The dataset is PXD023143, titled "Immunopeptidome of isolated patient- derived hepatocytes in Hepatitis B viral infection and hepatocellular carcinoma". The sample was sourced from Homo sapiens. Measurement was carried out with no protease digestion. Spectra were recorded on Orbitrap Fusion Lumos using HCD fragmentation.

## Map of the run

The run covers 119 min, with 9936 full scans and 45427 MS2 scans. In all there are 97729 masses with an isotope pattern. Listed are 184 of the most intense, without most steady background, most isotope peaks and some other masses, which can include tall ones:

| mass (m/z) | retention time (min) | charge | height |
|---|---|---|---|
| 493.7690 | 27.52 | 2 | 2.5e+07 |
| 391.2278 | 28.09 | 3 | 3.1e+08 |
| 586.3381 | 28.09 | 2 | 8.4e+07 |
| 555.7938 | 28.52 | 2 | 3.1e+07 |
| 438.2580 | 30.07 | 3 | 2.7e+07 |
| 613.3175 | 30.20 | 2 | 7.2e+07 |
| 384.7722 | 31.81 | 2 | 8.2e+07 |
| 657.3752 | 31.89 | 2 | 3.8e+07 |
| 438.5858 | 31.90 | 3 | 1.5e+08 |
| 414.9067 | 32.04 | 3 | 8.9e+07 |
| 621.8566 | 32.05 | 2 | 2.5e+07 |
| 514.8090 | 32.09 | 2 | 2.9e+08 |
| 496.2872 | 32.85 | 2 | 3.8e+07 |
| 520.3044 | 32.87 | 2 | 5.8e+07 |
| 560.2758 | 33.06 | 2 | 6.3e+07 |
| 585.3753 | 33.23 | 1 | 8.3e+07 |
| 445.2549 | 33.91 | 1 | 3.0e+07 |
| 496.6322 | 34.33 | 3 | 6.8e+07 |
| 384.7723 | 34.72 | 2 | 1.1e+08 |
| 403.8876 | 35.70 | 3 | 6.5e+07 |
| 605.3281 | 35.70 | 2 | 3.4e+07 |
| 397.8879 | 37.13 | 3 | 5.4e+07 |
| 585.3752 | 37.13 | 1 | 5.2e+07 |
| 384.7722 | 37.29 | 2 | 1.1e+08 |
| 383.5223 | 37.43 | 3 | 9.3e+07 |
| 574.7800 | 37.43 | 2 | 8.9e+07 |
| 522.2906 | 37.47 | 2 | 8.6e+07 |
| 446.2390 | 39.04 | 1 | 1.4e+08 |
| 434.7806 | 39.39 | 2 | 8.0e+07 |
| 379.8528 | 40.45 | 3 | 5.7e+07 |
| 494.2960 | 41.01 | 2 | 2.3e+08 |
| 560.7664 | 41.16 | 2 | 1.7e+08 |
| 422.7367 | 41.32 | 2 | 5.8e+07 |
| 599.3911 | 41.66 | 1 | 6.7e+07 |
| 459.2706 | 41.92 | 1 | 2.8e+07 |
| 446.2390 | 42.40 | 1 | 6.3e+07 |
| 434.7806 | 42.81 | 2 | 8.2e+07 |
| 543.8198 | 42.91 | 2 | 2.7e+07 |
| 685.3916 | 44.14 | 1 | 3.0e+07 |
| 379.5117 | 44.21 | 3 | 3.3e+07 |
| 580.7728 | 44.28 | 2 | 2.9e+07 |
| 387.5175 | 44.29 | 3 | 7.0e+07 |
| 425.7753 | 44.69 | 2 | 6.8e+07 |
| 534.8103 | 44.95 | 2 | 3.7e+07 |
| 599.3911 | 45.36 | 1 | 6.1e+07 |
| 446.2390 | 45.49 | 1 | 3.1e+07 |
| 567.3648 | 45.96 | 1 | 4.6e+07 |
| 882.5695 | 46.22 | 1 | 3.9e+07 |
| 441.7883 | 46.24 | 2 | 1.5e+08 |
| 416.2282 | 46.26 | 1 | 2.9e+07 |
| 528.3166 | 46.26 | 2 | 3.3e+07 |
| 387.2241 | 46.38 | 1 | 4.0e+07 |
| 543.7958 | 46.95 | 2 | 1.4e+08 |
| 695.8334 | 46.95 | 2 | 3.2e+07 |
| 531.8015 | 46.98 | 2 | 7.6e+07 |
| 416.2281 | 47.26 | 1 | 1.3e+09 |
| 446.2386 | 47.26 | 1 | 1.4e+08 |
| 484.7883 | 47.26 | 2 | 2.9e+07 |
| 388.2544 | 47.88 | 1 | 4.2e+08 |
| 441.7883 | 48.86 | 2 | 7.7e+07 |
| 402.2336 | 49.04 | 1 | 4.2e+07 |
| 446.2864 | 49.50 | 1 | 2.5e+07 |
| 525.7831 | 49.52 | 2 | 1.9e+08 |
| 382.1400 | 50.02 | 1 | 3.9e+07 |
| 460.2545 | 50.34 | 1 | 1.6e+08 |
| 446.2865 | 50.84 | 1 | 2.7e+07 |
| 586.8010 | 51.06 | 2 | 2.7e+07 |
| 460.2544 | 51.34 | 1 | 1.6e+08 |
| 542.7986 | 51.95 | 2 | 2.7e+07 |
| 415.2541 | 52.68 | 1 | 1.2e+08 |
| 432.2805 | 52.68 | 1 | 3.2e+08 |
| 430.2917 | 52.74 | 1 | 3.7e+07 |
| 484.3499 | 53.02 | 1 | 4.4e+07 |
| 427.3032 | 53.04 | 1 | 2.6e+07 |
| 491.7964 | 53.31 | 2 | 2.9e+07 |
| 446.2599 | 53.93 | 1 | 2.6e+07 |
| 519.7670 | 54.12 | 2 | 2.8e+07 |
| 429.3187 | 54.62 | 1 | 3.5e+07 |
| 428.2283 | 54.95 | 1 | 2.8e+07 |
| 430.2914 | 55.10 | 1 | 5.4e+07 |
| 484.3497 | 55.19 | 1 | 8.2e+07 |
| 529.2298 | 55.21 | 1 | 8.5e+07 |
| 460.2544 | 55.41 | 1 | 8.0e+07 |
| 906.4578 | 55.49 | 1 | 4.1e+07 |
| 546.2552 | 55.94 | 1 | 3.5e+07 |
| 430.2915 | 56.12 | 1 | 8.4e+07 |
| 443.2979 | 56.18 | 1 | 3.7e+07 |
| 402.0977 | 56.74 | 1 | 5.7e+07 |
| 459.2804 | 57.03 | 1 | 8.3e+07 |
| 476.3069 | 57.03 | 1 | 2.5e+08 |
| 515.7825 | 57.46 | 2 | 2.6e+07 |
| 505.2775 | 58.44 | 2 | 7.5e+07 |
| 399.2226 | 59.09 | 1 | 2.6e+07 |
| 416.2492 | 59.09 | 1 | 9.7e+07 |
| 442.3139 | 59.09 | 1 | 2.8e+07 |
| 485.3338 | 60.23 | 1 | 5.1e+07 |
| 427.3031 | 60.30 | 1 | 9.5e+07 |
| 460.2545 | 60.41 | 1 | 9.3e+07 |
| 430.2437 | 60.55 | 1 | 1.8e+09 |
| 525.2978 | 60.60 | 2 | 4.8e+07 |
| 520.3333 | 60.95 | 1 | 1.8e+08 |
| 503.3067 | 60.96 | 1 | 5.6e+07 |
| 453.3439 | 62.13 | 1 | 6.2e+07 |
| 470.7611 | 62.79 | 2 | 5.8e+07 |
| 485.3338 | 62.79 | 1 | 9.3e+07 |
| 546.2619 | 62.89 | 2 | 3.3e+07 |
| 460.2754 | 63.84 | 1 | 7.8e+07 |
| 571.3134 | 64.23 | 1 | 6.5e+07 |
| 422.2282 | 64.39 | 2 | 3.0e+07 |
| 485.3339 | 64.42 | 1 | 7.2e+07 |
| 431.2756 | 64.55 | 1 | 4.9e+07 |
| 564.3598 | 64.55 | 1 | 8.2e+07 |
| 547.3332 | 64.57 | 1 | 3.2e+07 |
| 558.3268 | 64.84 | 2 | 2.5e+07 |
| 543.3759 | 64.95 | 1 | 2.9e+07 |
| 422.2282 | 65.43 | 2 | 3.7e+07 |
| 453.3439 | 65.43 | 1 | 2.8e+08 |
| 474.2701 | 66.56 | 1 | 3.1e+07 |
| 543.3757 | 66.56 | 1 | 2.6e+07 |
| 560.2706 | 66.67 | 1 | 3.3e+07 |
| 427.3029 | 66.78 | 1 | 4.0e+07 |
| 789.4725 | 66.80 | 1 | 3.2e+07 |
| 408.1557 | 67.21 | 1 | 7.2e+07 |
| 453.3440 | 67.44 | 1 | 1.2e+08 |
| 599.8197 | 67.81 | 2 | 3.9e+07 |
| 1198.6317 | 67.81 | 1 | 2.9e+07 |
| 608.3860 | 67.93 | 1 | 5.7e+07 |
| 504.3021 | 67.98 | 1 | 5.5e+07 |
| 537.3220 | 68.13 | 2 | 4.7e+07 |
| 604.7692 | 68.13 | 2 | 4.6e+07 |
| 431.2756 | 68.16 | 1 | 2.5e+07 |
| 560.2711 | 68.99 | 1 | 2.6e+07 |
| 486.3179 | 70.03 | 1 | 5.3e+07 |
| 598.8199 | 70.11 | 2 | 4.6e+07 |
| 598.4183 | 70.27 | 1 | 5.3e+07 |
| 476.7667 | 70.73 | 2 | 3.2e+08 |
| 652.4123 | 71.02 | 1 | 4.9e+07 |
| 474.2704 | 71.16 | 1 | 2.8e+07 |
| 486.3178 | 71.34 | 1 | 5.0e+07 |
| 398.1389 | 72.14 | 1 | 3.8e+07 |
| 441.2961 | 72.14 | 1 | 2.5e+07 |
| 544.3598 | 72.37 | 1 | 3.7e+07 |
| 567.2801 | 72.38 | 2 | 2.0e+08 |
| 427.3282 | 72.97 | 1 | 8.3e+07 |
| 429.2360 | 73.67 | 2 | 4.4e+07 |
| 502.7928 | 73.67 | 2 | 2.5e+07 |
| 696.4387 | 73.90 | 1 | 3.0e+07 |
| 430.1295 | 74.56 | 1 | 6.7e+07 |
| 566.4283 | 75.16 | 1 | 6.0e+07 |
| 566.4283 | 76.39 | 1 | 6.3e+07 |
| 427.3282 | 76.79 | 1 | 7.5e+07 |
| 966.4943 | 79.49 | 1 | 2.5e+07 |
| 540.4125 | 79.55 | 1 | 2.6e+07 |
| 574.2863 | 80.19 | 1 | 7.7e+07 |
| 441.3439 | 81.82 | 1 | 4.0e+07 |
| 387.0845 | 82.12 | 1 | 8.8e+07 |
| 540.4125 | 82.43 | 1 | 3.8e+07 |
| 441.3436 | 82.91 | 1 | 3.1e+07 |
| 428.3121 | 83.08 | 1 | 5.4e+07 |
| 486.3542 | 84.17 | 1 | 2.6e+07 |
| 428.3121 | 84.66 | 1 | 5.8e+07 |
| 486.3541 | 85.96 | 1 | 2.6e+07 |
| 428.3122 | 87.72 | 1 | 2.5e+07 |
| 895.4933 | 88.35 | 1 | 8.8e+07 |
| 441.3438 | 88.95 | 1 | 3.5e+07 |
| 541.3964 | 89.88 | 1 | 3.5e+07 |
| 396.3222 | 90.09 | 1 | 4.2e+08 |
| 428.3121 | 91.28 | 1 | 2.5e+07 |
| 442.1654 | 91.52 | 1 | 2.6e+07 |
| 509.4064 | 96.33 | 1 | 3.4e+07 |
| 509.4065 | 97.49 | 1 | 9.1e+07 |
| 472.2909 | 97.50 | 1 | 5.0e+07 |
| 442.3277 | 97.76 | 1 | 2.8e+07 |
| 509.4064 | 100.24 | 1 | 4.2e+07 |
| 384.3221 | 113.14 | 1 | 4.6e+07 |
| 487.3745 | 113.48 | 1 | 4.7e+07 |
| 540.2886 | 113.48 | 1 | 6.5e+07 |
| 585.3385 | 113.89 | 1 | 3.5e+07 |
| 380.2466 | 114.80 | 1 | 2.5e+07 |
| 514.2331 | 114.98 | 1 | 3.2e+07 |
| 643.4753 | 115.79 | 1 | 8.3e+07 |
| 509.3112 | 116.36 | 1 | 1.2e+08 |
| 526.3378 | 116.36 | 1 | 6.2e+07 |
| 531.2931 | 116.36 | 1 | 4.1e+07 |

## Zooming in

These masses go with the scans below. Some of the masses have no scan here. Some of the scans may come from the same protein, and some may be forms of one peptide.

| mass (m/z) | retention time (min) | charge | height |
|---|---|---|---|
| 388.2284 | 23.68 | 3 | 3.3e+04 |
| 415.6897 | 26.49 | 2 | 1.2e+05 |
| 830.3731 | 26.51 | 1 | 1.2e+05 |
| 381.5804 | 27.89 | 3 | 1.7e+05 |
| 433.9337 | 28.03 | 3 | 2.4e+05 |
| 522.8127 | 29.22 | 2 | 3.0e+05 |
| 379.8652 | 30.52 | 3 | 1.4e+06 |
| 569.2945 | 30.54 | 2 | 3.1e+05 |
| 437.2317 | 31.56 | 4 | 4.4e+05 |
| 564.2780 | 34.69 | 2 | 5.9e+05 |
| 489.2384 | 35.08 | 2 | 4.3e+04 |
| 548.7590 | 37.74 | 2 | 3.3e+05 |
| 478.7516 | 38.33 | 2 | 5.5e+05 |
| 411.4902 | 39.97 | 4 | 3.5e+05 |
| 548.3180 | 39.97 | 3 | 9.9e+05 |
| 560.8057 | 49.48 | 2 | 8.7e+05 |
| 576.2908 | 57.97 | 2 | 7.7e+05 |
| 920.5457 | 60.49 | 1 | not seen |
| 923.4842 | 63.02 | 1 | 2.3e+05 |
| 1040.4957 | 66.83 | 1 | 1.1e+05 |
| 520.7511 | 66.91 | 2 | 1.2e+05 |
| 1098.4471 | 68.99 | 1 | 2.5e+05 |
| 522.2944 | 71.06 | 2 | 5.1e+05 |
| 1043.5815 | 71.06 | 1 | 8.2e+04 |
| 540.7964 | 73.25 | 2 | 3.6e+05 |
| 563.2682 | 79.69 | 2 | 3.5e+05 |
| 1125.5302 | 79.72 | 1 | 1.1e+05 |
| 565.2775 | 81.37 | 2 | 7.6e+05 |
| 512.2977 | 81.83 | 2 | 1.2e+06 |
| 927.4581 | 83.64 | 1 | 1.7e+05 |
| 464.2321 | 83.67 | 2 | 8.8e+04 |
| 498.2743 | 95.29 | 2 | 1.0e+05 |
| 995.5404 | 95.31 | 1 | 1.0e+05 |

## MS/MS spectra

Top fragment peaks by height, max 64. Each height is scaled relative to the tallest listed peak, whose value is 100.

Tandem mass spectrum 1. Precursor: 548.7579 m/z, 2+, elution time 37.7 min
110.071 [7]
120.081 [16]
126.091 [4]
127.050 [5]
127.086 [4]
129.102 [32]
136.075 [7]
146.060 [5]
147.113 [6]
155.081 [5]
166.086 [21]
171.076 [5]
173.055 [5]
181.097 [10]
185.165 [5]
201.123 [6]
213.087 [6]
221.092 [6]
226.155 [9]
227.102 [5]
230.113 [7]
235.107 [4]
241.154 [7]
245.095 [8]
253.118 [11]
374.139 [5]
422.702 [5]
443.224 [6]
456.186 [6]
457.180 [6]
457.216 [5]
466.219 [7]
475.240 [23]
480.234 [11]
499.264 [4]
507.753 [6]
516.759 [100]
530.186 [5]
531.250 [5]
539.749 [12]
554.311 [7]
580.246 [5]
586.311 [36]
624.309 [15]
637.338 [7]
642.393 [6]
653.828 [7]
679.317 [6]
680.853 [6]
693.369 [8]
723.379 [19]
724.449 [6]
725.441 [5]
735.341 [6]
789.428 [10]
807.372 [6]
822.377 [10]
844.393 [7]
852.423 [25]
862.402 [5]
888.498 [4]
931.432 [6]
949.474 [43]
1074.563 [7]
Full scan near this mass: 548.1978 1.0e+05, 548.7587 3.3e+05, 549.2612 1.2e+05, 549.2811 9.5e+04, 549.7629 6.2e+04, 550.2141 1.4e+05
Rank 1: M[Oxidation]PEVRQSSF
Posterior probability: 0.99
Other candidates: none close
Protein: Transportin-1 (TNPO1, Q92973) (or a close relative)
Peak annotations:
516.76  prec-CH4SO^2+
949.47  y(8)
852.42  y(7)
475.24  y(8)^2+
166.09  y(1)
723.38  y(6)
120.08  imm F
624.31  y(5)
539.75  prec-H2O^2+
253.12  y(2)
181.10  b(2)-CH4SO
693.37  b(6)-CH4SO
245.10  b(2)
844.39  b(7)
466.22  b(8)^2+
931.43  b(8)
457.22  b(8)-H2O^2+
374.14  b(3)
422.70  b(7)^2+
235.11  y(2)-H2O

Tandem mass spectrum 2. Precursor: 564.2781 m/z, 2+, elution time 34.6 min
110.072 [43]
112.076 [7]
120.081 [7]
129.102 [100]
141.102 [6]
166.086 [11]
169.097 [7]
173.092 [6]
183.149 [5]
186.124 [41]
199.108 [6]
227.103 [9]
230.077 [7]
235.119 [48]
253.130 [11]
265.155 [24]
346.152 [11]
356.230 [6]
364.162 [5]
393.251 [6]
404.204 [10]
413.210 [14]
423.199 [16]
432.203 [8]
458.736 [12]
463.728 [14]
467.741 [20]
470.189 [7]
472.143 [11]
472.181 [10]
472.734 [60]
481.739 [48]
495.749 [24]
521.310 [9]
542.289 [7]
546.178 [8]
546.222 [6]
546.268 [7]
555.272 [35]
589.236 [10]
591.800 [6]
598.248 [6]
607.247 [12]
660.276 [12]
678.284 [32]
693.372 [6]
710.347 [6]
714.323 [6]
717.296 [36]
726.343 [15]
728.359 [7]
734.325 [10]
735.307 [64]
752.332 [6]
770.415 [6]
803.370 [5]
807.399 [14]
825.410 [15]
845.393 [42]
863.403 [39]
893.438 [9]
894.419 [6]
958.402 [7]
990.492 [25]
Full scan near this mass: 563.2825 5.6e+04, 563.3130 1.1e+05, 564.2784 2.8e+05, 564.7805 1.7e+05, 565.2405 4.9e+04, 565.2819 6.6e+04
Rank 1: HPEQDAGKVF
Posterior probability: 0.99
Other candidates: none close
Protein: WD repeat-containing protein 18 (WDR18, Q9BV38)
Peak annotations:
735.31  b(7)
472.73  b(9)-H2O^2+
235.12  b(2)
481.74  b(9)^2+
110.07  imm H
845.39  b(8)-H2O
186.12  internal-GK
863.40  b(8)
717.30  b(7)-H2O
555.27  prec-H2O^2+
678.28  b(6)
990.49  y(9)
265.16  y(2)
495.75  y(9)^2+
423.20  b(8)-H2O^2+
660.28  b(6)-H2O
607.25  b(5)
346.15  b(3)-H2O
166.09  y(1)
589.24  b(5)-H2O
521.31  y(5)
893.44  y(8)
227.10  internal-PE
432.20  b(8)^2+
120.08  imm F
470.19  internal-PEQD
199.11  internal-PE-CO
393.25  y(3)
356.23  internal-AGKV
598.25  internal-PEQDAG
364.16  b(3)

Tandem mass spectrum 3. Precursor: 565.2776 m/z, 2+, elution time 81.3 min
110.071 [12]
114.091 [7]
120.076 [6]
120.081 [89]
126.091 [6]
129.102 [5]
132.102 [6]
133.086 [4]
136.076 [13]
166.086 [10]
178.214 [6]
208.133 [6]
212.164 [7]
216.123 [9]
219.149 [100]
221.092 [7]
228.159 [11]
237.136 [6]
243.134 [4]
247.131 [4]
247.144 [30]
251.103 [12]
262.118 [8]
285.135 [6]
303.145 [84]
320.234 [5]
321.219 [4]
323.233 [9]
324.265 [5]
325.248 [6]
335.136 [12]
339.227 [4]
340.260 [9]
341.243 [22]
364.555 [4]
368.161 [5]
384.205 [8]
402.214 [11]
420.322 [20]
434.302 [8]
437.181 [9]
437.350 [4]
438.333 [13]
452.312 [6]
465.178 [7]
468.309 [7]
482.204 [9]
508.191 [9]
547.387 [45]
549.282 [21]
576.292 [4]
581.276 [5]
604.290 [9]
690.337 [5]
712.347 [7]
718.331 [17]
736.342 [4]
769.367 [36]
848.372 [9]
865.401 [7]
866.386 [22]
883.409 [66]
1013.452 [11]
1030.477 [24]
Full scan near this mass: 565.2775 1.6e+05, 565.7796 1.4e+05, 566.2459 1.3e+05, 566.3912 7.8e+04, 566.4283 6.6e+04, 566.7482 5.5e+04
Rank 1: VFNGYFVHF
Posterior probability: 0.99
Other candidates: none close
Protein: Inter-alpha-trypsin inhibitor heavy chain H2 (ITIH2, P19823)
Peak annotations:
219.15  a(2)
120.08  imm F
303.15  y(2)
883.41  y(7)
769.37  y(6)
247.14  b(2)
1030.48  y(8)
866.39  y(7)-NH3
549.28  y(4)
136.08  imm Y
335.14  internal-NGY
110.07  imm H
402.21  y(3)
1013.45  y(8)-NH3
166.09  y(1)
482.20  internal-FNGY
262.12  internal-FN
384.21  y(3)-H2O
221.09  internal-GY
712.35  y(5)
237.14  internal-VH
285.14  y(2)-H2O
581.28  b(5)
368.16  internal-GYF

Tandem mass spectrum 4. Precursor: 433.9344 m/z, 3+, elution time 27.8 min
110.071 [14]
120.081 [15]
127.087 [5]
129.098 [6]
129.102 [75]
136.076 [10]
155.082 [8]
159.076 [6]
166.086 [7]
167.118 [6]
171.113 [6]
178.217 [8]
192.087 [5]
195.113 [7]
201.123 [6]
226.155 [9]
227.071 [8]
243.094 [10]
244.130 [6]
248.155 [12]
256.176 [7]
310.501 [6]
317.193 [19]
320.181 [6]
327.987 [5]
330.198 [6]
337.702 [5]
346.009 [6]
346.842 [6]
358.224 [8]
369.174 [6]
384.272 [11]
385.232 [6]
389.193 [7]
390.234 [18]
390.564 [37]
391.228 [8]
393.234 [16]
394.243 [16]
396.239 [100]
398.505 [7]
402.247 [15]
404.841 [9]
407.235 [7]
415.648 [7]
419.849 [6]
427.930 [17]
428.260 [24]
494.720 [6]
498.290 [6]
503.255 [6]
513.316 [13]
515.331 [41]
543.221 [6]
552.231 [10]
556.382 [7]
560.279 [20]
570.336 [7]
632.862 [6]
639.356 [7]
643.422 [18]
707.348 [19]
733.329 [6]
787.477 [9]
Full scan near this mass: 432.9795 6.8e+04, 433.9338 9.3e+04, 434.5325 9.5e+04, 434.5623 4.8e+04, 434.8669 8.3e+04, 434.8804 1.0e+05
Rank 1: RVKEGSKIRNL
Posterior probability: 0.99
Other candidates: none close
Protein: Ribonuclease P protein subunit p25 (RPP25, Q9BUL9)
Peak annotations:
515.33  y(4)
428.26  prec-NH3^3+
643.42  y(5)
427.93  prec-H2O^3+
393.23  b(7)^2+
394.24  y(7)^2+
120.08  b(2)-NH3^2+
402.25  y(3)
513.32  b(4)
248.16  b(4)-H2O^2+
384.27  b(3)
787.48  y(7)
256.18  b(2)
639.36  b(6)-H2O
570.34  b(5)
320.18  b(6)-H2O^2+

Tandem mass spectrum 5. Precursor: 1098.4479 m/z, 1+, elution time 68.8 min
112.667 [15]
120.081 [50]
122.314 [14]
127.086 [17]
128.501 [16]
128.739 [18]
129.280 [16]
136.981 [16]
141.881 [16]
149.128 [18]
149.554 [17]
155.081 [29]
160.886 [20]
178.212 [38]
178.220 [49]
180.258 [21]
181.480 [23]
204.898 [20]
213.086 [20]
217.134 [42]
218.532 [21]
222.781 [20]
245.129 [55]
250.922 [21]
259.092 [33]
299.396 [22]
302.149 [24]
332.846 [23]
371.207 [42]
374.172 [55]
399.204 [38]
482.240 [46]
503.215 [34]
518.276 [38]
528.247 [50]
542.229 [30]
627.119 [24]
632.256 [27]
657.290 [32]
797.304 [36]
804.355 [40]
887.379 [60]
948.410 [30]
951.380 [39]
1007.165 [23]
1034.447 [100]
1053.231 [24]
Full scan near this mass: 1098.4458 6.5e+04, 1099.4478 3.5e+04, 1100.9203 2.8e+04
Rank 1: FPGPFEEEM[Oxidation]
Posterior probability: 0.98
Other candidates: none close
Protein: Acid ceramidase (ASAH1, Q13510)
Peak annotations:
1034.45  prec-CH4SO
887.38  y(8)-CH4SO
245.13  b(2)
374.17  internal-PFE
528.25  internal-PGPFE
120.08  imm F
371.21  a(4)
217.13  a(2)
804.36  b(7)
951.38  y(8)
399.20  b(4)
797.30  y(6)
503.22  internal-PFEE
657.29  internal-PGPFEE
632.26  internal-PFEEE
302.15  b(3)

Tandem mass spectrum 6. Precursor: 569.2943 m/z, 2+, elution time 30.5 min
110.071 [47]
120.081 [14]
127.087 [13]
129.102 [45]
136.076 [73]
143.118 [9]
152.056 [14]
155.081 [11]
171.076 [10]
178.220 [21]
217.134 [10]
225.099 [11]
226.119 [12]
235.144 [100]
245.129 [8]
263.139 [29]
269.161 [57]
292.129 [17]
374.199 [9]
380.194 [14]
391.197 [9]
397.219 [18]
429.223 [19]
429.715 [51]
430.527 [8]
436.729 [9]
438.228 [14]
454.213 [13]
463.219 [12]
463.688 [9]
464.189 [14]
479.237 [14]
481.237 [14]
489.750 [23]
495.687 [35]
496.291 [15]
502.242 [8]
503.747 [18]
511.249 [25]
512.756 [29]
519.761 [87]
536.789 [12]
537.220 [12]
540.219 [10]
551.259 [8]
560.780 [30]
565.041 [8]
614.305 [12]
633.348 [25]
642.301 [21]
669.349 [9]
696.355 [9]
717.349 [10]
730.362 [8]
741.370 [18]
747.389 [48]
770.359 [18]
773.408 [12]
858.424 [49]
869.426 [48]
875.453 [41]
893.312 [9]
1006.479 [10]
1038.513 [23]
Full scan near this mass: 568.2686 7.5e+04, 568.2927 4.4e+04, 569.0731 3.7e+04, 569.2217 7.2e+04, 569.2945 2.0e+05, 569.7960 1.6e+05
Rank 1: VYQNHVQHL
Posterior probability: 0.99
Other candidates: none close
Protein: Rho GTPase-activating protein 5 (ARHGAP5, Q13017)
Peak annotations:
235.14  a(2)
519.76  y(8)^2+
136.08  imm Y
269.16  y(2)
429.72  y(7)-NH3^2+
858.42  y(7)-NH3
747.39  y(6)
869.43  b(7)
110.07  imm H
875.45  y(7)
560.78  prec-NH3^2+
263.14  b(2)
511.25  y(8)-NH3^2+
633.35  y(5)
1038.51  y(8)
642.30  b(5)
741.37  b(6)
397.22  y(3)
503.75  b(8)^2+
292.13  internal-YQ
496.29  y(4)
479.24  internal-QNHV
380.19  y(3)-NH3
438.23  y(7)^2+
614.31  a(5)
1006.48  b(8)
374.20  y(6)^2+
391.20  b(3)
245.13  b(2)-H2O
730.36  y(6)-NH3

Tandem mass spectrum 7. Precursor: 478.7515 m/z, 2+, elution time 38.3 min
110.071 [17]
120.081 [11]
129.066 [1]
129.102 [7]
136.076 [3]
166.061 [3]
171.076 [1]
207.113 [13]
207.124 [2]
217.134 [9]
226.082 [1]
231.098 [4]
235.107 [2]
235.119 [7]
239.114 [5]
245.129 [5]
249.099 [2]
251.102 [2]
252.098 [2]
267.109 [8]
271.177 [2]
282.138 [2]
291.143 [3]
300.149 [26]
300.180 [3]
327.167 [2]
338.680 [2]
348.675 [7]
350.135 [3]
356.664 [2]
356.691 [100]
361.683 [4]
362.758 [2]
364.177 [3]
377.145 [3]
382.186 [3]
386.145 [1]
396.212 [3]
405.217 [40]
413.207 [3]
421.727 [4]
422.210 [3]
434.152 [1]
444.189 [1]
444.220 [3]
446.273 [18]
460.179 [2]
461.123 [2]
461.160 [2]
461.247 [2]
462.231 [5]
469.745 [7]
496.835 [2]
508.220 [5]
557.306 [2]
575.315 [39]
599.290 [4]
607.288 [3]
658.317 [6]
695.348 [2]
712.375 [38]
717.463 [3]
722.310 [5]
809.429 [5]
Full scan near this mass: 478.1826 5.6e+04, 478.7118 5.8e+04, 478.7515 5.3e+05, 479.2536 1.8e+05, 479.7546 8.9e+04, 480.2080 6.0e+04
Rank 1: FPHESARL
Posterior probability: 0.99
Other candidates: none close
Protein: Superkiller complex protein 3 (SKIC3, Q6PGP7)
Peak annotations:
356.69  y(6)^2+
405.22  y(7)^2+
575.32  y(5)
712.38  y(6)
446.27  y(4)
110.07  imm H
120.08  imm F
217.13  a(2)
267.11  internal-HE
469.75  prec-H2O^2+
235.12  internal-PH
809.43  y(7)
239.11  internal-HE-CO
245.13  b(2)
396.21  y(7)-H2O^2+
444.22  internal-ESAR
382.19  b(3)
413.21  b(7)^2+
364.18  b(3)-H2O
249.10  internal-HE-H2O
695.35  y(6)-NH3
557.31  y(5)-H2O
207.12  internal-PH-CO
271.18  y(2)-NH3

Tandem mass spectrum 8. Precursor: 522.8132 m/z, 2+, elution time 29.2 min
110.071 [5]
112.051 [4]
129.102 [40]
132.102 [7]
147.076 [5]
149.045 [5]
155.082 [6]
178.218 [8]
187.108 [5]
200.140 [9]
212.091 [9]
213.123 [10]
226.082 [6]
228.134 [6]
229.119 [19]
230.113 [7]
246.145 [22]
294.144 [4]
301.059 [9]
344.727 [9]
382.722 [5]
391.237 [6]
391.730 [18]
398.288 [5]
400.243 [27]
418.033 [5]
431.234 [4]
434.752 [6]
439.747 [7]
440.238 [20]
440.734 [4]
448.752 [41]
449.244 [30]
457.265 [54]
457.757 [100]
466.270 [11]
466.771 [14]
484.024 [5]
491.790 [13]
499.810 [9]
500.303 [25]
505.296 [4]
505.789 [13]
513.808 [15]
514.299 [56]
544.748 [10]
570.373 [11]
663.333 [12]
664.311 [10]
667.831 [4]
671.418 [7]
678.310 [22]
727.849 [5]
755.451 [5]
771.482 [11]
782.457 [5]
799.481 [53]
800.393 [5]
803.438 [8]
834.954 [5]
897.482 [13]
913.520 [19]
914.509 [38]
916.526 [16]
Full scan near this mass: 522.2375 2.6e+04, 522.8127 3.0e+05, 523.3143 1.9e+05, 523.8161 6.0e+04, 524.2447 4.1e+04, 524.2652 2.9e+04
Rank 1: KLRATTQNL
Posterior probability: 0.98
Other candidates: none close
Protein: Zinc finger protein 518A (ZNF518A, Q6AHZ1)
Peak annotations:
514.30  prec-NH3^2+
457.27  b(8)^2+
799.48  b(7)
448.75  b(8)-NH3^2+
400.24  b(7)^2+
246.15  y(2)
229.12  y(2)-NH3
913.52  b(8)
391.73  b(7)-NH3^2+
916.53  y(8)
513.81  prec-H2O^2+
771.48  a(7)
570.37  b(5)
803.44  y(7)
132.10  y(1)
230.11  internal-TQ
671.42  b(6)
228.13  y(2)-H2O
391.24  b(7)-H2O^2+
782.46  b(7)-NH3
398.29  b(3)

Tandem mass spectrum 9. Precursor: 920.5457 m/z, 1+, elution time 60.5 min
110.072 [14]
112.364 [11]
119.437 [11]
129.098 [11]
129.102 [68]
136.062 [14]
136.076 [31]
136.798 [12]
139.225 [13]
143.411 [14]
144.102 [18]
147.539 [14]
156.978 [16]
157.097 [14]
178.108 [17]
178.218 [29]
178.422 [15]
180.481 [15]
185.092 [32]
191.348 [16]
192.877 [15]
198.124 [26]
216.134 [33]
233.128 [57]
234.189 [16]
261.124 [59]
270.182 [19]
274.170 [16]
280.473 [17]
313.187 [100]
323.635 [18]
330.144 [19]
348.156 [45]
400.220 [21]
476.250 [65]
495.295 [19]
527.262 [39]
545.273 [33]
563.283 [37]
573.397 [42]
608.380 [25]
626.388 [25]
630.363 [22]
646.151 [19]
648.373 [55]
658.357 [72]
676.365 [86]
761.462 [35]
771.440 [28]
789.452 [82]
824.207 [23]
Rank 1: YPSKSIIL
Posterior probability: 0.50
Other candidates: YPSKSILL, 0.50
The sequence fits with Ile and with Leu.
Protein: Galectin-9 (LGALS9, O00182) (or a close relative)
Peak annotations (best match):
313.19  internal-PSK
676.37  b(6)
789.45  b(7)
658.36  b(6)-H2O
476.25  b(4)
261.12  b(2)
233.13  a(2)
648.37  a(6)
348.16  b(3)
573.40  y(5)
563.28  b(5)
545.27  b(5)-H2O
216.13  internal-SK
185.09  internal-PS
136.08  imm Y
771.44  b(7)-H2O
198.12  internal-SK-H2O
626.39  internal-PSKSII
400.22  internal-PSKS
157.10  internal-PS-CO

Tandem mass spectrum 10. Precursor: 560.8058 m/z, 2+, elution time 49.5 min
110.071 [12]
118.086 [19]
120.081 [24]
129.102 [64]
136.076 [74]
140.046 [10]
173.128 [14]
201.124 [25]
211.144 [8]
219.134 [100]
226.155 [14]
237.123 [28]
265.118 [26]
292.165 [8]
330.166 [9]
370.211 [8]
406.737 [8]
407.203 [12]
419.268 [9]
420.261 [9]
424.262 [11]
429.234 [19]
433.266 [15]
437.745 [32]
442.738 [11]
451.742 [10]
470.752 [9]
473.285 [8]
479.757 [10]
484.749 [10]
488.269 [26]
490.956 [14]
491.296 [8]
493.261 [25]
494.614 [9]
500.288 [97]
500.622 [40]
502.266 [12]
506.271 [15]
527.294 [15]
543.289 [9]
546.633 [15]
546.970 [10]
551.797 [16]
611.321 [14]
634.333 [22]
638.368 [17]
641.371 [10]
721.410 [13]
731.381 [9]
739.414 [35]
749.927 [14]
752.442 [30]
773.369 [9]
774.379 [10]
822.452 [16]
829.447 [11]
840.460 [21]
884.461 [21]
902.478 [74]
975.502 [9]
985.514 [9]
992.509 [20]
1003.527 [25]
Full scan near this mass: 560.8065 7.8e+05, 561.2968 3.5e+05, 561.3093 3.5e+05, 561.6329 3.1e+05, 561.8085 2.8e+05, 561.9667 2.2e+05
Rank 1: KYKAFTYTV
Posterior probability: 0.99
Other candidates: none close
Protein: Gamma-adducin (ADD3, Q9UEY8)
Peak annotations:
219.13  y(2)
136.08  imm Y
902.48  b(7)
739.41  b(6)
237.12  internal-TY-CO
265.12  internal-TY
201.12  y(2)-H2O
493.26  b(8)-H2O^2+
1003.53  b(8)
120.08  imm F
884.46  b(7)-H2O
992.51  y(8)
118.09  y(1)
638.37  b(5)
551.80  prec-H2O^2+
721.41  b(6)-H2O
502.27  b(8)^2+
829.45  y(7)
442.74  b(7)-H2O^2+
451.74  b(7)^2+
420.26  b(3)
985.51  b(8)-H2O
370.21  b(6)^2+
473.29  b(4)-H2O
491.30  b(4)
292.17  b(2)

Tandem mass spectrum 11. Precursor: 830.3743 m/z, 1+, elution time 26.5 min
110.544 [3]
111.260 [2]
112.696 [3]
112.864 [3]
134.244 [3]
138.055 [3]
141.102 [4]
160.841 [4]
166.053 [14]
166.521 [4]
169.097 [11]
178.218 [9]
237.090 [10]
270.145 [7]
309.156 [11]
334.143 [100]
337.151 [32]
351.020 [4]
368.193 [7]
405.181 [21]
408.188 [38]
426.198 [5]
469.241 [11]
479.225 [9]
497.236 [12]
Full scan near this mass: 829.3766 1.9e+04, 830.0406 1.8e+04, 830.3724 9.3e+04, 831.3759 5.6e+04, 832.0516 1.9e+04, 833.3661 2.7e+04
Rank 1: EPGAAAPAM[Oxidation]
Posterior probability: 0.99
Other candidates: none close
Protein: CCAAT/enhancer-binding protein delta (CEBPD, P49716)
Peak annotations:
334.14  y(3)
408.19  b(5)-H2O
337.15  b(4)-H2O
405.18  y(4)
166.05  y(1)
497.24  b(6)
469.24  a(6)
169.10  internal-AP
237.09  y(2)
479.23  b(6)-H2O
368.19  internal-PGAAA
270.15  y(3)-CH4SO
426.20  b(5)
141.10  internal-AP-CO

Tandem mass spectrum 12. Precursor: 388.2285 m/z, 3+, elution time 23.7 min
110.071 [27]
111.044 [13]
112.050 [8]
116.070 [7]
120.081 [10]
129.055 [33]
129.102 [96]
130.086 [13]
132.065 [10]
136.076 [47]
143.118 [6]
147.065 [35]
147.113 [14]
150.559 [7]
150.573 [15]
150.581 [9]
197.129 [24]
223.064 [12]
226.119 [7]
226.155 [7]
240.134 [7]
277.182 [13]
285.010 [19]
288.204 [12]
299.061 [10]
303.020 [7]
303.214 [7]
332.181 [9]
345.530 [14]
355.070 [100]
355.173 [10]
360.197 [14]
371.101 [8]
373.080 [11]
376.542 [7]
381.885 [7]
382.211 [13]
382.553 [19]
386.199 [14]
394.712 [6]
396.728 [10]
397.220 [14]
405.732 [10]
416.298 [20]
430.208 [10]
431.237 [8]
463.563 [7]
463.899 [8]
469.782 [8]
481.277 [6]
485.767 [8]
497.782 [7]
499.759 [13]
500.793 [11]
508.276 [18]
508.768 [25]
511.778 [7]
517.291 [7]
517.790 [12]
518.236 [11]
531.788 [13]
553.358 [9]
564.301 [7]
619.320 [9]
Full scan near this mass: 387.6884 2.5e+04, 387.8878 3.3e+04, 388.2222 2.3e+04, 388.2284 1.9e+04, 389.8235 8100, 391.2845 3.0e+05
Rank 1: [Gln->pyro-Glu]-QLKQEHIRK
Posterior probability: 0.99
Other candidates: none close
Protein: Rho GTPase-activating protein 5 (ARHGAP5, Q13017)
Peak annotations:
129.10  y(1)-H2O
110.07  imm H
197.13  a(2)
416.30  y(3)
382.55  prec-NH3^3+
397.22  y(6)-NH3^2+
147.11  y(1)
130.09  y(1)-NH3
277.18  y(4)^2+
405.73  y(6)^2+
396.73  y(6)-H2O^2+
553.36  y(4)
469.78  y(7)^2+
303.21  y(2)
481.28  b(4)

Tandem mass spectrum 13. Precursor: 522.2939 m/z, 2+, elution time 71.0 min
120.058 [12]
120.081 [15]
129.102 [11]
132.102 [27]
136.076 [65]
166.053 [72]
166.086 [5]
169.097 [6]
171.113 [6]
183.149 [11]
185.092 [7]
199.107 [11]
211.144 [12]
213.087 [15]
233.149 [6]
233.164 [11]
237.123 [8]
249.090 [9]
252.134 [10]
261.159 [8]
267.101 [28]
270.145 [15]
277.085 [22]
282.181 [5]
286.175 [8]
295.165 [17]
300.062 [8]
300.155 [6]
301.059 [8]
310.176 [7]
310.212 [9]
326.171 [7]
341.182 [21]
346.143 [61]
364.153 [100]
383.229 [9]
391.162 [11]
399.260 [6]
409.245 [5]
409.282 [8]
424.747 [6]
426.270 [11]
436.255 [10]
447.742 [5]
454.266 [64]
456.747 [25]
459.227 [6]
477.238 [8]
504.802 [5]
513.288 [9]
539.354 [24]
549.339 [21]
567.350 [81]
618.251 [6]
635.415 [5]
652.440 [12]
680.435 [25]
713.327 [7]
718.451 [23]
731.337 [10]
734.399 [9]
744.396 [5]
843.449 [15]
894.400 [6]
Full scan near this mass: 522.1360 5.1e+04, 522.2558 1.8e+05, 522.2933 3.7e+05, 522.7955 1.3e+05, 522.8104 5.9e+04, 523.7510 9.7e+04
Rank 1: IPATALLPTM[Oxidation]
Posterior probability: 0.99
Other candidates: none close
Protein: Splicing factor U2AF 65 kDa subunit (U2AF2, P26368)
Peak annotations:
364.15  y(3)
567.35  b(6)
166.05  y(1)
454.27  b(5)
346.14  y(3)-H2O
267.10  y(2)
680.44  b(7)
539.35  a(6)
549.34  b(6)-H2O
341.18  internal-PATA
270.15  internal-PAT
652.44  a(7)
211.14  b(2)
199.11  internal-PT
183.15  a(2)
426.27  a(5)
436.26  b(5)-H2O
252.13  internal-PAT-H2O
383.23  b(4)
249.09  y(2)-H2O
513.29  prec-H2O^2+
286.18  internal-TAL
477.24  y(4)
171.11  internal-PT-CO
300.16  y(3)-CH4SO
169.10  internal-PA
459.23  y(4)-H2O
399.26  internal-TALL
744.40  y(7)-H2O
282.18  b(3)

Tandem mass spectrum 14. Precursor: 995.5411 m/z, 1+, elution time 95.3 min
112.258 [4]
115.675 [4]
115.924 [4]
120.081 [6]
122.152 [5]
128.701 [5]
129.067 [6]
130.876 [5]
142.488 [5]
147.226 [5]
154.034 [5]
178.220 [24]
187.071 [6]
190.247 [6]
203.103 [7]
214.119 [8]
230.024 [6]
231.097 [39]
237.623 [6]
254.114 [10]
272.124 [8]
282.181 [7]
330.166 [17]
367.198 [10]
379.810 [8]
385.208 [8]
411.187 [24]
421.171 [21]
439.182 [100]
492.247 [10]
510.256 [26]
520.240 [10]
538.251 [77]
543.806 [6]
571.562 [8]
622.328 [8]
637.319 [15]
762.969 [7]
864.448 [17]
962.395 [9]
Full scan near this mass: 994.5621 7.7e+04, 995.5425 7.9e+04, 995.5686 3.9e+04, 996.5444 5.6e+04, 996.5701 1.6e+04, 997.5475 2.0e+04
Rank 1: [Gln->pyro-Glu]-QPTEVVNIL
Posterior probability: 0.98
Other candidates: none close
Protein: Proline and serine-rich protein 1 (PROSER1, Q86XN7)
Peak annotations:
439.18  b(4)
538.25  b(5)
231.10  internal-TE
510.26  a(5)
411.19  a(4)
421.17  b(4)-H2O
330.17  internal-TEV
864.45  b(8)
637.32  b(6)
520.24  b(5)-H2O
214.12  internal-VN
203.10  internal-TE-CO

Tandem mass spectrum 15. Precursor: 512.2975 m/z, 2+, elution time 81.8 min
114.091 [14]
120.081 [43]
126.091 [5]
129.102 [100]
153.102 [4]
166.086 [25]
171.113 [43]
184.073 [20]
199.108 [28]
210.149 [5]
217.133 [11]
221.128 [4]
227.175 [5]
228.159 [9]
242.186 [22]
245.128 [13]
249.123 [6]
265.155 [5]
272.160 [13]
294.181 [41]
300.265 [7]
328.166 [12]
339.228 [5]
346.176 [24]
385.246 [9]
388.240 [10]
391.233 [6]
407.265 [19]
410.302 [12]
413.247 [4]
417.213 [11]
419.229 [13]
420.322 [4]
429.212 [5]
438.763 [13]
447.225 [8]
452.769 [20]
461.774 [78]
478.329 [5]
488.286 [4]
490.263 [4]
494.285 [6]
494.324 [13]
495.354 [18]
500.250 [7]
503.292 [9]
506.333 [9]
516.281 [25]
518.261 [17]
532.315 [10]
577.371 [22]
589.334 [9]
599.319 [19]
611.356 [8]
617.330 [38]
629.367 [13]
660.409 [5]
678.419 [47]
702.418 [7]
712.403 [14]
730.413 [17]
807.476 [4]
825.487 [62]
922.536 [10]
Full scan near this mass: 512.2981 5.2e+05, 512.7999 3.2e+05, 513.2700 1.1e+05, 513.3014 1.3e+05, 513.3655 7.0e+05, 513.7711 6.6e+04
Rank 1: TPFTAVLKF
Posterior probability: 0.99
Other candidates: none close
Protein: Ubiquitin-fold modifier 1 (UFM1, P61960)
Peak annotations:
461.77  y(8)^2+
825.49  y(7)
678.42  y(6)
120.08  imm F
171.11  a(2)
294.18  y(2)
617.33  b(6)
199.11  b(2)
516.28  internal-PFTAV
166.09  y(1)
346.18  b(3)
577.37  y(5)
242.19  internal-LK
452.77  y(8)-H2O^2+
599.32  b(6)-H2O
407.27  y(3)
518.26  b(5)
730.41  b(7)
712.40  b(7)-H2O
629.37  internal-PFTAVL
245.13  internal-PF
419.23  a(4)
272.16  internal-TAV
328.17  b(3)-H2O
417.21  internal-PFTA
217.13  internal-PF-CO
922.54  y(8)
385.25  internal-TAVL
506.33  y(4)
503.29  prec-H2O^2+
589.33  a(6)
447.23  b(4)
500.25  b(5)-H2O
702.42  a(7)
249.12  internal-FT
429.21  b(4)-H2O
660.41  y(6)-H2O
490.26  a(5)
221.13  internal-FT-CO
413.25  y(7)^2+
807.48  y(7)-H2O

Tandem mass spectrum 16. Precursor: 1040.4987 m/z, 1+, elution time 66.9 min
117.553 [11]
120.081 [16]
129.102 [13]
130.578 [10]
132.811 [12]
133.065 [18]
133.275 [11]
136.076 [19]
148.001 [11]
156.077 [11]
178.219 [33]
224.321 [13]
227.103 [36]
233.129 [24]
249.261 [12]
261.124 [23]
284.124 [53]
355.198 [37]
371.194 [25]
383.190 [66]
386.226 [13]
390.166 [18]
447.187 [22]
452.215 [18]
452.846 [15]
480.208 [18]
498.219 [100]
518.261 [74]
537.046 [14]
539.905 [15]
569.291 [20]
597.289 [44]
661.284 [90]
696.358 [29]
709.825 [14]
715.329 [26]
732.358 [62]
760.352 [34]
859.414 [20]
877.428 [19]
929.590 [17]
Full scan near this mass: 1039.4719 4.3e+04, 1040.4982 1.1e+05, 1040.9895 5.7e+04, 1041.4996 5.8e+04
Rank 1: YPEGVDVVY
Posterior probability: 0.99
Other candidates: none close
Protein: Prostaglandin reductase 3 (PTGR3, Q8N4Q0)
Peak annotations:
498.22  internal-PEGVD
661.28  b(6)
383.19  internal-PEGV
732.36  a(7)
284.12  internal-PEG
597.29  internal-PEGVDV
760.35  b(7)
371.19  internal-GVDV
233.13  a(2)
261.12  b(2)
447.19  b(4)
859.41  b(8)
136.08  imm Y
877.43  y(8)
390.17  b(3)

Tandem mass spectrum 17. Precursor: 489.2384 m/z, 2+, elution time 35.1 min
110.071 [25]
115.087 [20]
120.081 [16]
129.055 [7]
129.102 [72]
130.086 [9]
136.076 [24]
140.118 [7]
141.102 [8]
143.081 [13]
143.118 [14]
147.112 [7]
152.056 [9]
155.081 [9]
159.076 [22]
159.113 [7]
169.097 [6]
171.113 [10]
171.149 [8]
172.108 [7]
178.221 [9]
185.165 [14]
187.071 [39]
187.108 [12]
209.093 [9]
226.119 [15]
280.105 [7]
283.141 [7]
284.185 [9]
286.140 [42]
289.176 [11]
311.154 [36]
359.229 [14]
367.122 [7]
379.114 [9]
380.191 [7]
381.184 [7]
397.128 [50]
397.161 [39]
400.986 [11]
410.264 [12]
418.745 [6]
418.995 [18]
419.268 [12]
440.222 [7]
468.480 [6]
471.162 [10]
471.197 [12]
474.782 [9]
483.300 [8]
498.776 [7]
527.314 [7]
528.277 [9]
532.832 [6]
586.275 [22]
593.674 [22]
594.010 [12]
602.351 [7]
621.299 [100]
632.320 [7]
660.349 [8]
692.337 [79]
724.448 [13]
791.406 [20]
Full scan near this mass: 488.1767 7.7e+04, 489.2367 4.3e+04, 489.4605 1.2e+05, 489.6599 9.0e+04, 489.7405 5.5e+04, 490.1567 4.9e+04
Rank 1: DAVAPGREY
Posterior probability: 0.90
Other candidates: none close
Protein: Coagulation factor V (F5, P12259)
Peak annotations:
621.30  y(5)
692.34  y(6)
286.14  b(3)
187.07  b(2)
311.15  y(5)^2+
136.08  imm Y
159.08  a(2)
791.41  y(7)
226.12  internal-APG
440.22  internal-PGRE

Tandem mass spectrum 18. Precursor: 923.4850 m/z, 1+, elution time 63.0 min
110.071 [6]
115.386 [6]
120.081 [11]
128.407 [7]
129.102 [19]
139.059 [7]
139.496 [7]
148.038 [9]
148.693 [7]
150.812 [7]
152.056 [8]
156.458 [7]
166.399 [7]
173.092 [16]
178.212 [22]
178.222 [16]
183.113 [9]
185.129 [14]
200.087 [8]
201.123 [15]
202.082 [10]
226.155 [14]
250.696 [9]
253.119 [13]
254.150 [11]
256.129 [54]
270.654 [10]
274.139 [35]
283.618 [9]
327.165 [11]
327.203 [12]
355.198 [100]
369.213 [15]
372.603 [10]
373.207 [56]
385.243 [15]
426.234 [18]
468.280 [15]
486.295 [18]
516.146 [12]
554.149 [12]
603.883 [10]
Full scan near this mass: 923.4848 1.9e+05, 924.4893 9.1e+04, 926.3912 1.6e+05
Rank 1: TATVIANSF
Posterior probability: 0.95
Other candidates: none close
Protein: 26S proteasome non-ATPase regulatory subunit 1 (PSMD1, Q99460)
Peak annotations:
355.20  b(4)-H2O
373.21  b(4)
274.14  b(3)
486.30  b(5)
173.09  b(2)
385.24  internal-ATVI
468.28  b(5)-H2O
253.12  y(2)
120.08  imm F

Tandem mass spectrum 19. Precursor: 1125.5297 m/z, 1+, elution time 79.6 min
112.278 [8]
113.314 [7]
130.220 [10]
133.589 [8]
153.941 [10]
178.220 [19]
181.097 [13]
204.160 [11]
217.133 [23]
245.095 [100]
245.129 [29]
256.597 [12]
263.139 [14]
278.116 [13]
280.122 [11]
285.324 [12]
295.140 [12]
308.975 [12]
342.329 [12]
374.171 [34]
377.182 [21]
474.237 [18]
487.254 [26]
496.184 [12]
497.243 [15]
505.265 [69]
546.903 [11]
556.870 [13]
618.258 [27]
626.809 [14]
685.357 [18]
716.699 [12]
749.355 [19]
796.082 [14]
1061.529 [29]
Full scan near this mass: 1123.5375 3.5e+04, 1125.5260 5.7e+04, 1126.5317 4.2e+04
Rank 1: VYNPM[Oxidation]PFEL
Posterior probability: 0.99
Other candidates: none close
Protein: Trafficking protein particle complex subunit 9 (TRAPPC9, Q96Q05)
Peak annotations:
505.27  y(4)
374.17  internal-PFE
1061.53  prec-CH4SO
618.26  internal-PM[Oxidation]PFE
487.25  y(4)-H2O
377.18  b(3)
749.36  y(6)
474.24  b(4)
685.36  y(6)-CH4SO
263.14  b(2)

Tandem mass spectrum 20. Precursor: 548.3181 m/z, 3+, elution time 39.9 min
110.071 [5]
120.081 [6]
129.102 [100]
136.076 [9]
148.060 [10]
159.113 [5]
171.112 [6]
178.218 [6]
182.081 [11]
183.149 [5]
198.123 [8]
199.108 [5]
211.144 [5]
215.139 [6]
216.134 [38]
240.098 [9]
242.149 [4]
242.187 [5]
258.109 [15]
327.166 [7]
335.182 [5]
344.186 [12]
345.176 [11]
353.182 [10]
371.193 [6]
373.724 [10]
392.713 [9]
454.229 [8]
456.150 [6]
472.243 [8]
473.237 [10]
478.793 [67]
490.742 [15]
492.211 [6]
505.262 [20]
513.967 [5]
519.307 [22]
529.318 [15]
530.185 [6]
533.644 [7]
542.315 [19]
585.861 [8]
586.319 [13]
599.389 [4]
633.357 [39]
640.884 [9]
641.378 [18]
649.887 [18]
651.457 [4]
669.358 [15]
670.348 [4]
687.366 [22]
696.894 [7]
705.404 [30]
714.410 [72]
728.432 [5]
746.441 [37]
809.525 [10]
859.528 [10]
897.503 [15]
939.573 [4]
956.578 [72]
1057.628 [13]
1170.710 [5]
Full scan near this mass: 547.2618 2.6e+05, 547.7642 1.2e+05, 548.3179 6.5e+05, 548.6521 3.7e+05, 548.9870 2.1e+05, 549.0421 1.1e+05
Rank 1: SKEQLTPLIKKAGTE
Posterior probability: 0.99
Other candidates: none close
Protein: Apolipoprotein A-II (APOA2, P02652)
Peak annotations:
714.41  y(13)^2+
956.58  y(9)
478.79  y(9)^2+
633.36  y(6)
216.13  b(2)
746.44  y(7)
705.40  y(13)-H2O^2+
519.31  y(14)^3+
687.37  b(6)
505.26  y(5)
542.32  prec-H2O^3+
641.38  y(12)-NH3^2+
649.89  y(12)^2+
529.32  y(10)^2+
897.50  b(8)
669.36  b(6)-H2O
258.11  internal-EQ
586.32  b(5)
1057.63  y(10)
344.19  b(6)^2+
345.18  b(3)
353.18  internal-EQL-H2O
859.53  y(8)
373.72  y(7)^2+
473.24  b(4)
148.06  y(1)
640.88  y(12)-H2O^2+
240.10  internal-EQ-H2O
392.71  b(7)^2+
472.24  internal-EQLT
198.12  b(2)-H2O
585.86  y(11)^2+
327.17  b(3)-H2O
371.19  internal-EQL
215.14  internal-LT
211.14  internal-PL
1170.71  y(11)
183.15  internal-PL-CO
335.18  b(6)-H2O^2+
199.11  b(2)-NH3
728.43  y(7)-H2O
242.19  internal-IK
651.46  internal-PLIKKA
242.15  internal-QL
670.35  b(6)-NH3

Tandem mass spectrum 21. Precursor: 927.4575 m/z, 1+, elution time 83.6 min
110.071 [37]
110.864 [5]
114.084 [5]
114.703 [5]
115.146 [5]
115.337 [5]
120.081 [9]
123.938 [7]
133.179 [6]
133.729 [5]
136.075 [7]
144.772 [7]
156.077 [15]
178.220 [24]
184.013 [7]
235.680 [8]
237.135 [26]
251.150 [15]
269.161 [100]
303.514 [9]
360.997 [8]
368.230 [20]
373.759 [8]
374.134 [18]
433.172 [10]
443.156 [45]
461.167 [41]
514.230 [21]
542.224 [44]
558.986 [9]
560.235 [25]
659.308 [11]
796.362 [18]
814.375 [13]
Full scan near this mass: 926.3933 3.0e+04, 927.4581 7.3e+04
Rank 1: [Gln->pyro-Glu]-QFDSVVHL
Posterior probability: 0.99
Other candidates: none close
Protein: Suppressor of cytokine signaling 2 (SOCS2, O14508)
Peak annotations:
269.16  y(2)
443.16  b(4)-H2O
542.22  b(5)-H2O
461.17  b(4)
110.07  imm H
237.14  internal-VH
560.24  b(5)
368.23  y(3)
796.36  b(7)
374.13  b(3)
251.15  y(2)-H2O
659.31  b(6)
433.17  a(4)
120.08  imm F

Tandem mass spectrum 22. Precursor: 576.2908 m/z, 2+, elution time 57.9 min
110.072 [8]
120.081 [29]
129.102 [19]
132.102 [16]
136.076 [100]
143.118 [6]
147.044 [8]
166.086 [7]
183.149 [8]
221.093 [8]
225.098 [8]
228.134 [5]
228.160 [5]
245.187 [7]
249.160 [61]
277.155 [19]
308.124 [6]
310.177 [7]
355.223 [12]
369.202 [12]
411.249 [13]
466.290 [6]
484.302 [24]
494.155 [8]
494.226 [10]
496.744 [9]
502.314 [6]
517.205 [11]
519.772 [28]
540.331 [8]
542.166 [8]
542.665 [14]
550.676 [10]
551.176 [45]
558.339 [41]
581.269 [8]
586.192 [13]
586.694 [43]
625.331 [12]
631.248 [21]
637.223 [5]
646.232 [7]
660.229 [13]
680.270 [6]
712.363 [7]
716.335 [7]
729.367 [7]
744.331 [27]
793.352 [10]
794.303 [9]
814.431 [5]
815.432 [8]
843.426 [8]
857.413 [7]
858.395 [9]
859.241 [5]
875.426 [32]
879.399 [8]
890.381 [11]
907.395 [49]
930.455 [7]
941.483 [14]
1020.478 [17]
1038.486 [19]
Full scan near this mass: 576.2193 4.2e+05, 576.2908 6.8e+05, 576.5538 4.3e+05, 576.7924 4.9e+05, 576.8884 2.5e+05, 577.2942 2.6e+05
Rank 1: IYYSHENLI
Posterior probability: 0.99
Other candidates: none close
Protein: Coagulation factor V (F5, P12259)
Peak annotations:
136.08  imm Y
249.16  a(2)
907.40  b(7)
875.43  y(7)
1038.49  y(8)
277.16  b(2)
1020.48  b(8)
132.10  y(1)
625.33  y(5)
517.21  internal-YSHE
793.35  b(6)
858.40  y(7)-NH3
110.07  imm H
879.40  a(7)
712.36  y(6)
857.41  y(7)-H2O
245.19  y(2)

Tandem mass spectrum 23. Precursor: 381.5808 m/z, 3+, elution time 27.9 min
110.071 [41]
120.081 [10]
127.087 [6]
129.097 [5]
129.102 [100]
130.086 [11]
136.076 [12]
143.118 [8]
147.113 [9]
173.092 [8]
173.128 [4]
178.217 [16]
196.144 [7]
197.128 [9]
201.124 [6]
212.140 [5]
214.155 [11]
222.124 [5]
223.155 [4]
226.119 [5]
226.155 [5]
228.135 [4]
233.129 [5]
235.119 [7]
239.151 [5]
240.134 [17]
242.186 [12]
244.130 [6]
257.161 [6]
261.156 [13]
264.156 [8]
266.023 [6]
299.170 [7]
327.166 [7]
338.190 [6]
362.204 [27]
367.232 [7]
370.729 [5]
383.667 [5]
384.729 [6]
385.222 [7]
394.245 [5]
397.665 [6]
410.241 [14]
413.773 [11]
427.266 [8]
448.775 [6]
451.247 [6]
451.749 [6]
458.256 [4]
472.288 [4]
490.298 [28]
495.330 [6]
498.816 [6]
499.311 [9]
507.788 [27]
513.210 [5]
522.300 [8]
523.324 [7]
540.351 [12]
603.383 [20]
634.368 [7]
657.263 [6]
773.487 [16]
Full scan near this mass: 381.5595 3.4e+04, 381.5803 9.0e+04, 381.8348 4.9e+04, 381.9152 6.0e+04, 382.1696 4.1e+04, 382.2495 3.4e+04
Rank 1: KQIGIIKTNK
Posterior probability: 0.99
Other candidates: none close
Protein: RNA-binding protein FUS (FUS, P35637) (or a close relative)
Peak annotations:
129.10  y(1)-H2O
490.30  y(4)
362.20  y(3)
603.38  y(5)
240.13  b(2)-NH3
773.49  y(7)
410.24  b(4)-NH3
261.16  y(2)
540.35  b(5)
130.09  y(1)-NH3
120.08  b(2)-H2O^2+
499.31  y(9)-NH3^2+
147.11  y(1)
173.09  y(3)-NH3^2+
427.27  b(4)
299.17  internal-QIG
523.32  b(5)-NH3
257.16  b(2)
498.82  b(9)^2+
244.13  y(2)-NH3
239.15  b(2)-H2O
472.29  y(4)-H2O

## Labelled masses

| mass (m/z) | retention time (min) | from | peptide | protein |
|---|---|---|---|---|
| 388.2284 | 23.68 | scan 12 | [Gln->pyro-Glu]-QLKQEHIRK | ARHGAP5 |
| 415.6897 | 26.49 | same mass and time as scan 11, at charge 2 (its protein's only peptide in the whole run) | EPGAAAPAM[Oxidation] | CEBPD (rests on one peptide) |
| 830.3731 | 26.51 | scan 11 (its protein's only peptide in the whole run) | EPGAAAPAM[Oxidation] | CEBPD (rests on one peptide) |
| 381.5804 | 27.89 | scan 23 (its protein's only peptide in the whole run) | KQIGIIKTNK | FUS (or a close relative) (rests on one peptide) |
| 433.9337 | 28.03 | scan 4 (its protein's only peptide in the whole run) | RVKEGSKIRNL | RPP25 (rests on one peptide) |
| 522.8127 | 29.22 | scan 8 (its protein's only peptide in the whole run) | KLRATTQNL | ZNF518A (rests on one peptide) |
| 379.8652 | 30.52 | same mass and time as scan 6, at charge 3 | VYQNHVQHL | ARHGAP5 |
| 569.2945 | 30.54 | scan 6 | VYQNHVQHL | ARHGAP5 |
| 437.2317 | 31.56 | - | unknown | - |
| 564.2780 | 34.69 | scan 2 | HPEQDAGKVF | WDR18 |
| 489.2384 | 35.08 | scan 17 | DAVAPGREY | F5 |
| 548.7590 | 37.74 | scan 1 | M[Oxidation]PEVRQSSF | TNPO1 (or a close relative) |
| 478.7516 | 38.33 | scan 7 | FPHESARL | SKIC3 |
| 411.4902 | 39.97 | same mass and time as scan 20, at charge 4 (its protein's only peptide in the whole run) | SKEQLTPLIKKAGTE | APOA2 (rests on one peptide) |
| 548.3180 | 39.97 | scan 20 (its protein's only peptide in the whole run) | SKEQLTPLIKKAGTE | APOA2 (rests on one peptide) |
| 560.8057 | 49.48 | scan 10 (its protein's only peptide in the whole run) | KYKAFTYTV | ADD3 (rests on one peptide) |
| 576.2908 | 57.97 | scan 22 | IYYSHENLI | F5 |
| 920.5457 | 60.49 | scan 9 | YPSKSIIL (I or L uncertain) | LGALS9 (or a close relative) |
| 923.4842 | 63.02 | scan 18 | TATVIANSF | PSMD1 |
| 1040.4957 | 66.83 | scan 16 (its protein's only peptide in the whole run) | YPEGVDVVY | PTGR3 (rests on one peptide) |
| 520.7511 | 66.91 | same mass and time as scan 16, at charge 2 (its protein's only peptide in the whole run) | YPEGVDVVY | PTGR3 (rests on one peptide) |
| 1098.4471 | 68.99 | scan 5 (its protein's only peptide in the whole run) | FPGPFEEEM[Oxidation] | ASAH1 (rests on one peptide) |
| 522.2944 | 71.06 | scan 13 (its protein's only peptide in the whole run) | IPATALLPTM[Oxidation] | U2AF2 (rests on one peptide) |
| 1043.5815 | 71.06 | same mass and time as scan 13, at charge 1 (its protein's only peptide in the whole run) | IPATALLPTM[Oxidation] | U2AF2 (rests on one peptide) |
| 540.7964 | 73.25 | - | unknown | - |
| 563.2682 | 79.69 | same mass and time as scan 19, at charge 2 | VYNPM[Oxidation]PFEL | TRAPPC9 |
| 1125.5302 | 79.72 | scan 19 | VYNPM[Oxidation]PFEL | TRAPPC9 |
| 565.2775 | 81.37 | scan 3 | VFNGYFVHF | ITIH2 |
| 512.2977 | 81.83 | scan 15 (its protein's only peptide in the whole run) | TPFTAVLKF | UFM1 (rests on one peptide) |
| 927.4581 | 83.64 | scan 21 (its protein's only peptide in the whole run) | [Gln->pyro-Glu]-QFDSVVHL | SOCS2 (rests on one peptide) |
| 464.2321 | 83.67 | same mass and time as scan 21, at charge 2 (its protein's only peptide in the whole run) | [Gln->pyro-Glu]-QFDSVVHL | SOCS2 (rests on one peptide) |
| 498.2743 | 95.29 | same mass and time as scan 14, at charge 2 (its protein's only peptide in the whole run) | [Gln->pyro-Glu]-QPTEVVNIL | PROSER1 (rests on one peptide) |
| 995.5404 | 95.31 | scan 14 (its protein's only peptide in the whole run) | [Gln->pyro-Glu]-QPTEVVNIL | PROSER1 (rests on one peptide) |

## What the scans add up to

- Scans 6 and 12: 2 peptides of Rho GTPase-activating protein 5 (ARHGAP5, Q13017). These scans cover residues 325-333 and 413-421 of its 1502 residues.
- Scans 17 and 22: 2 peptides of Coagulation factor V (F5, P12259). These scans cover residues 140-148 and 171-179 of its 2224 residues.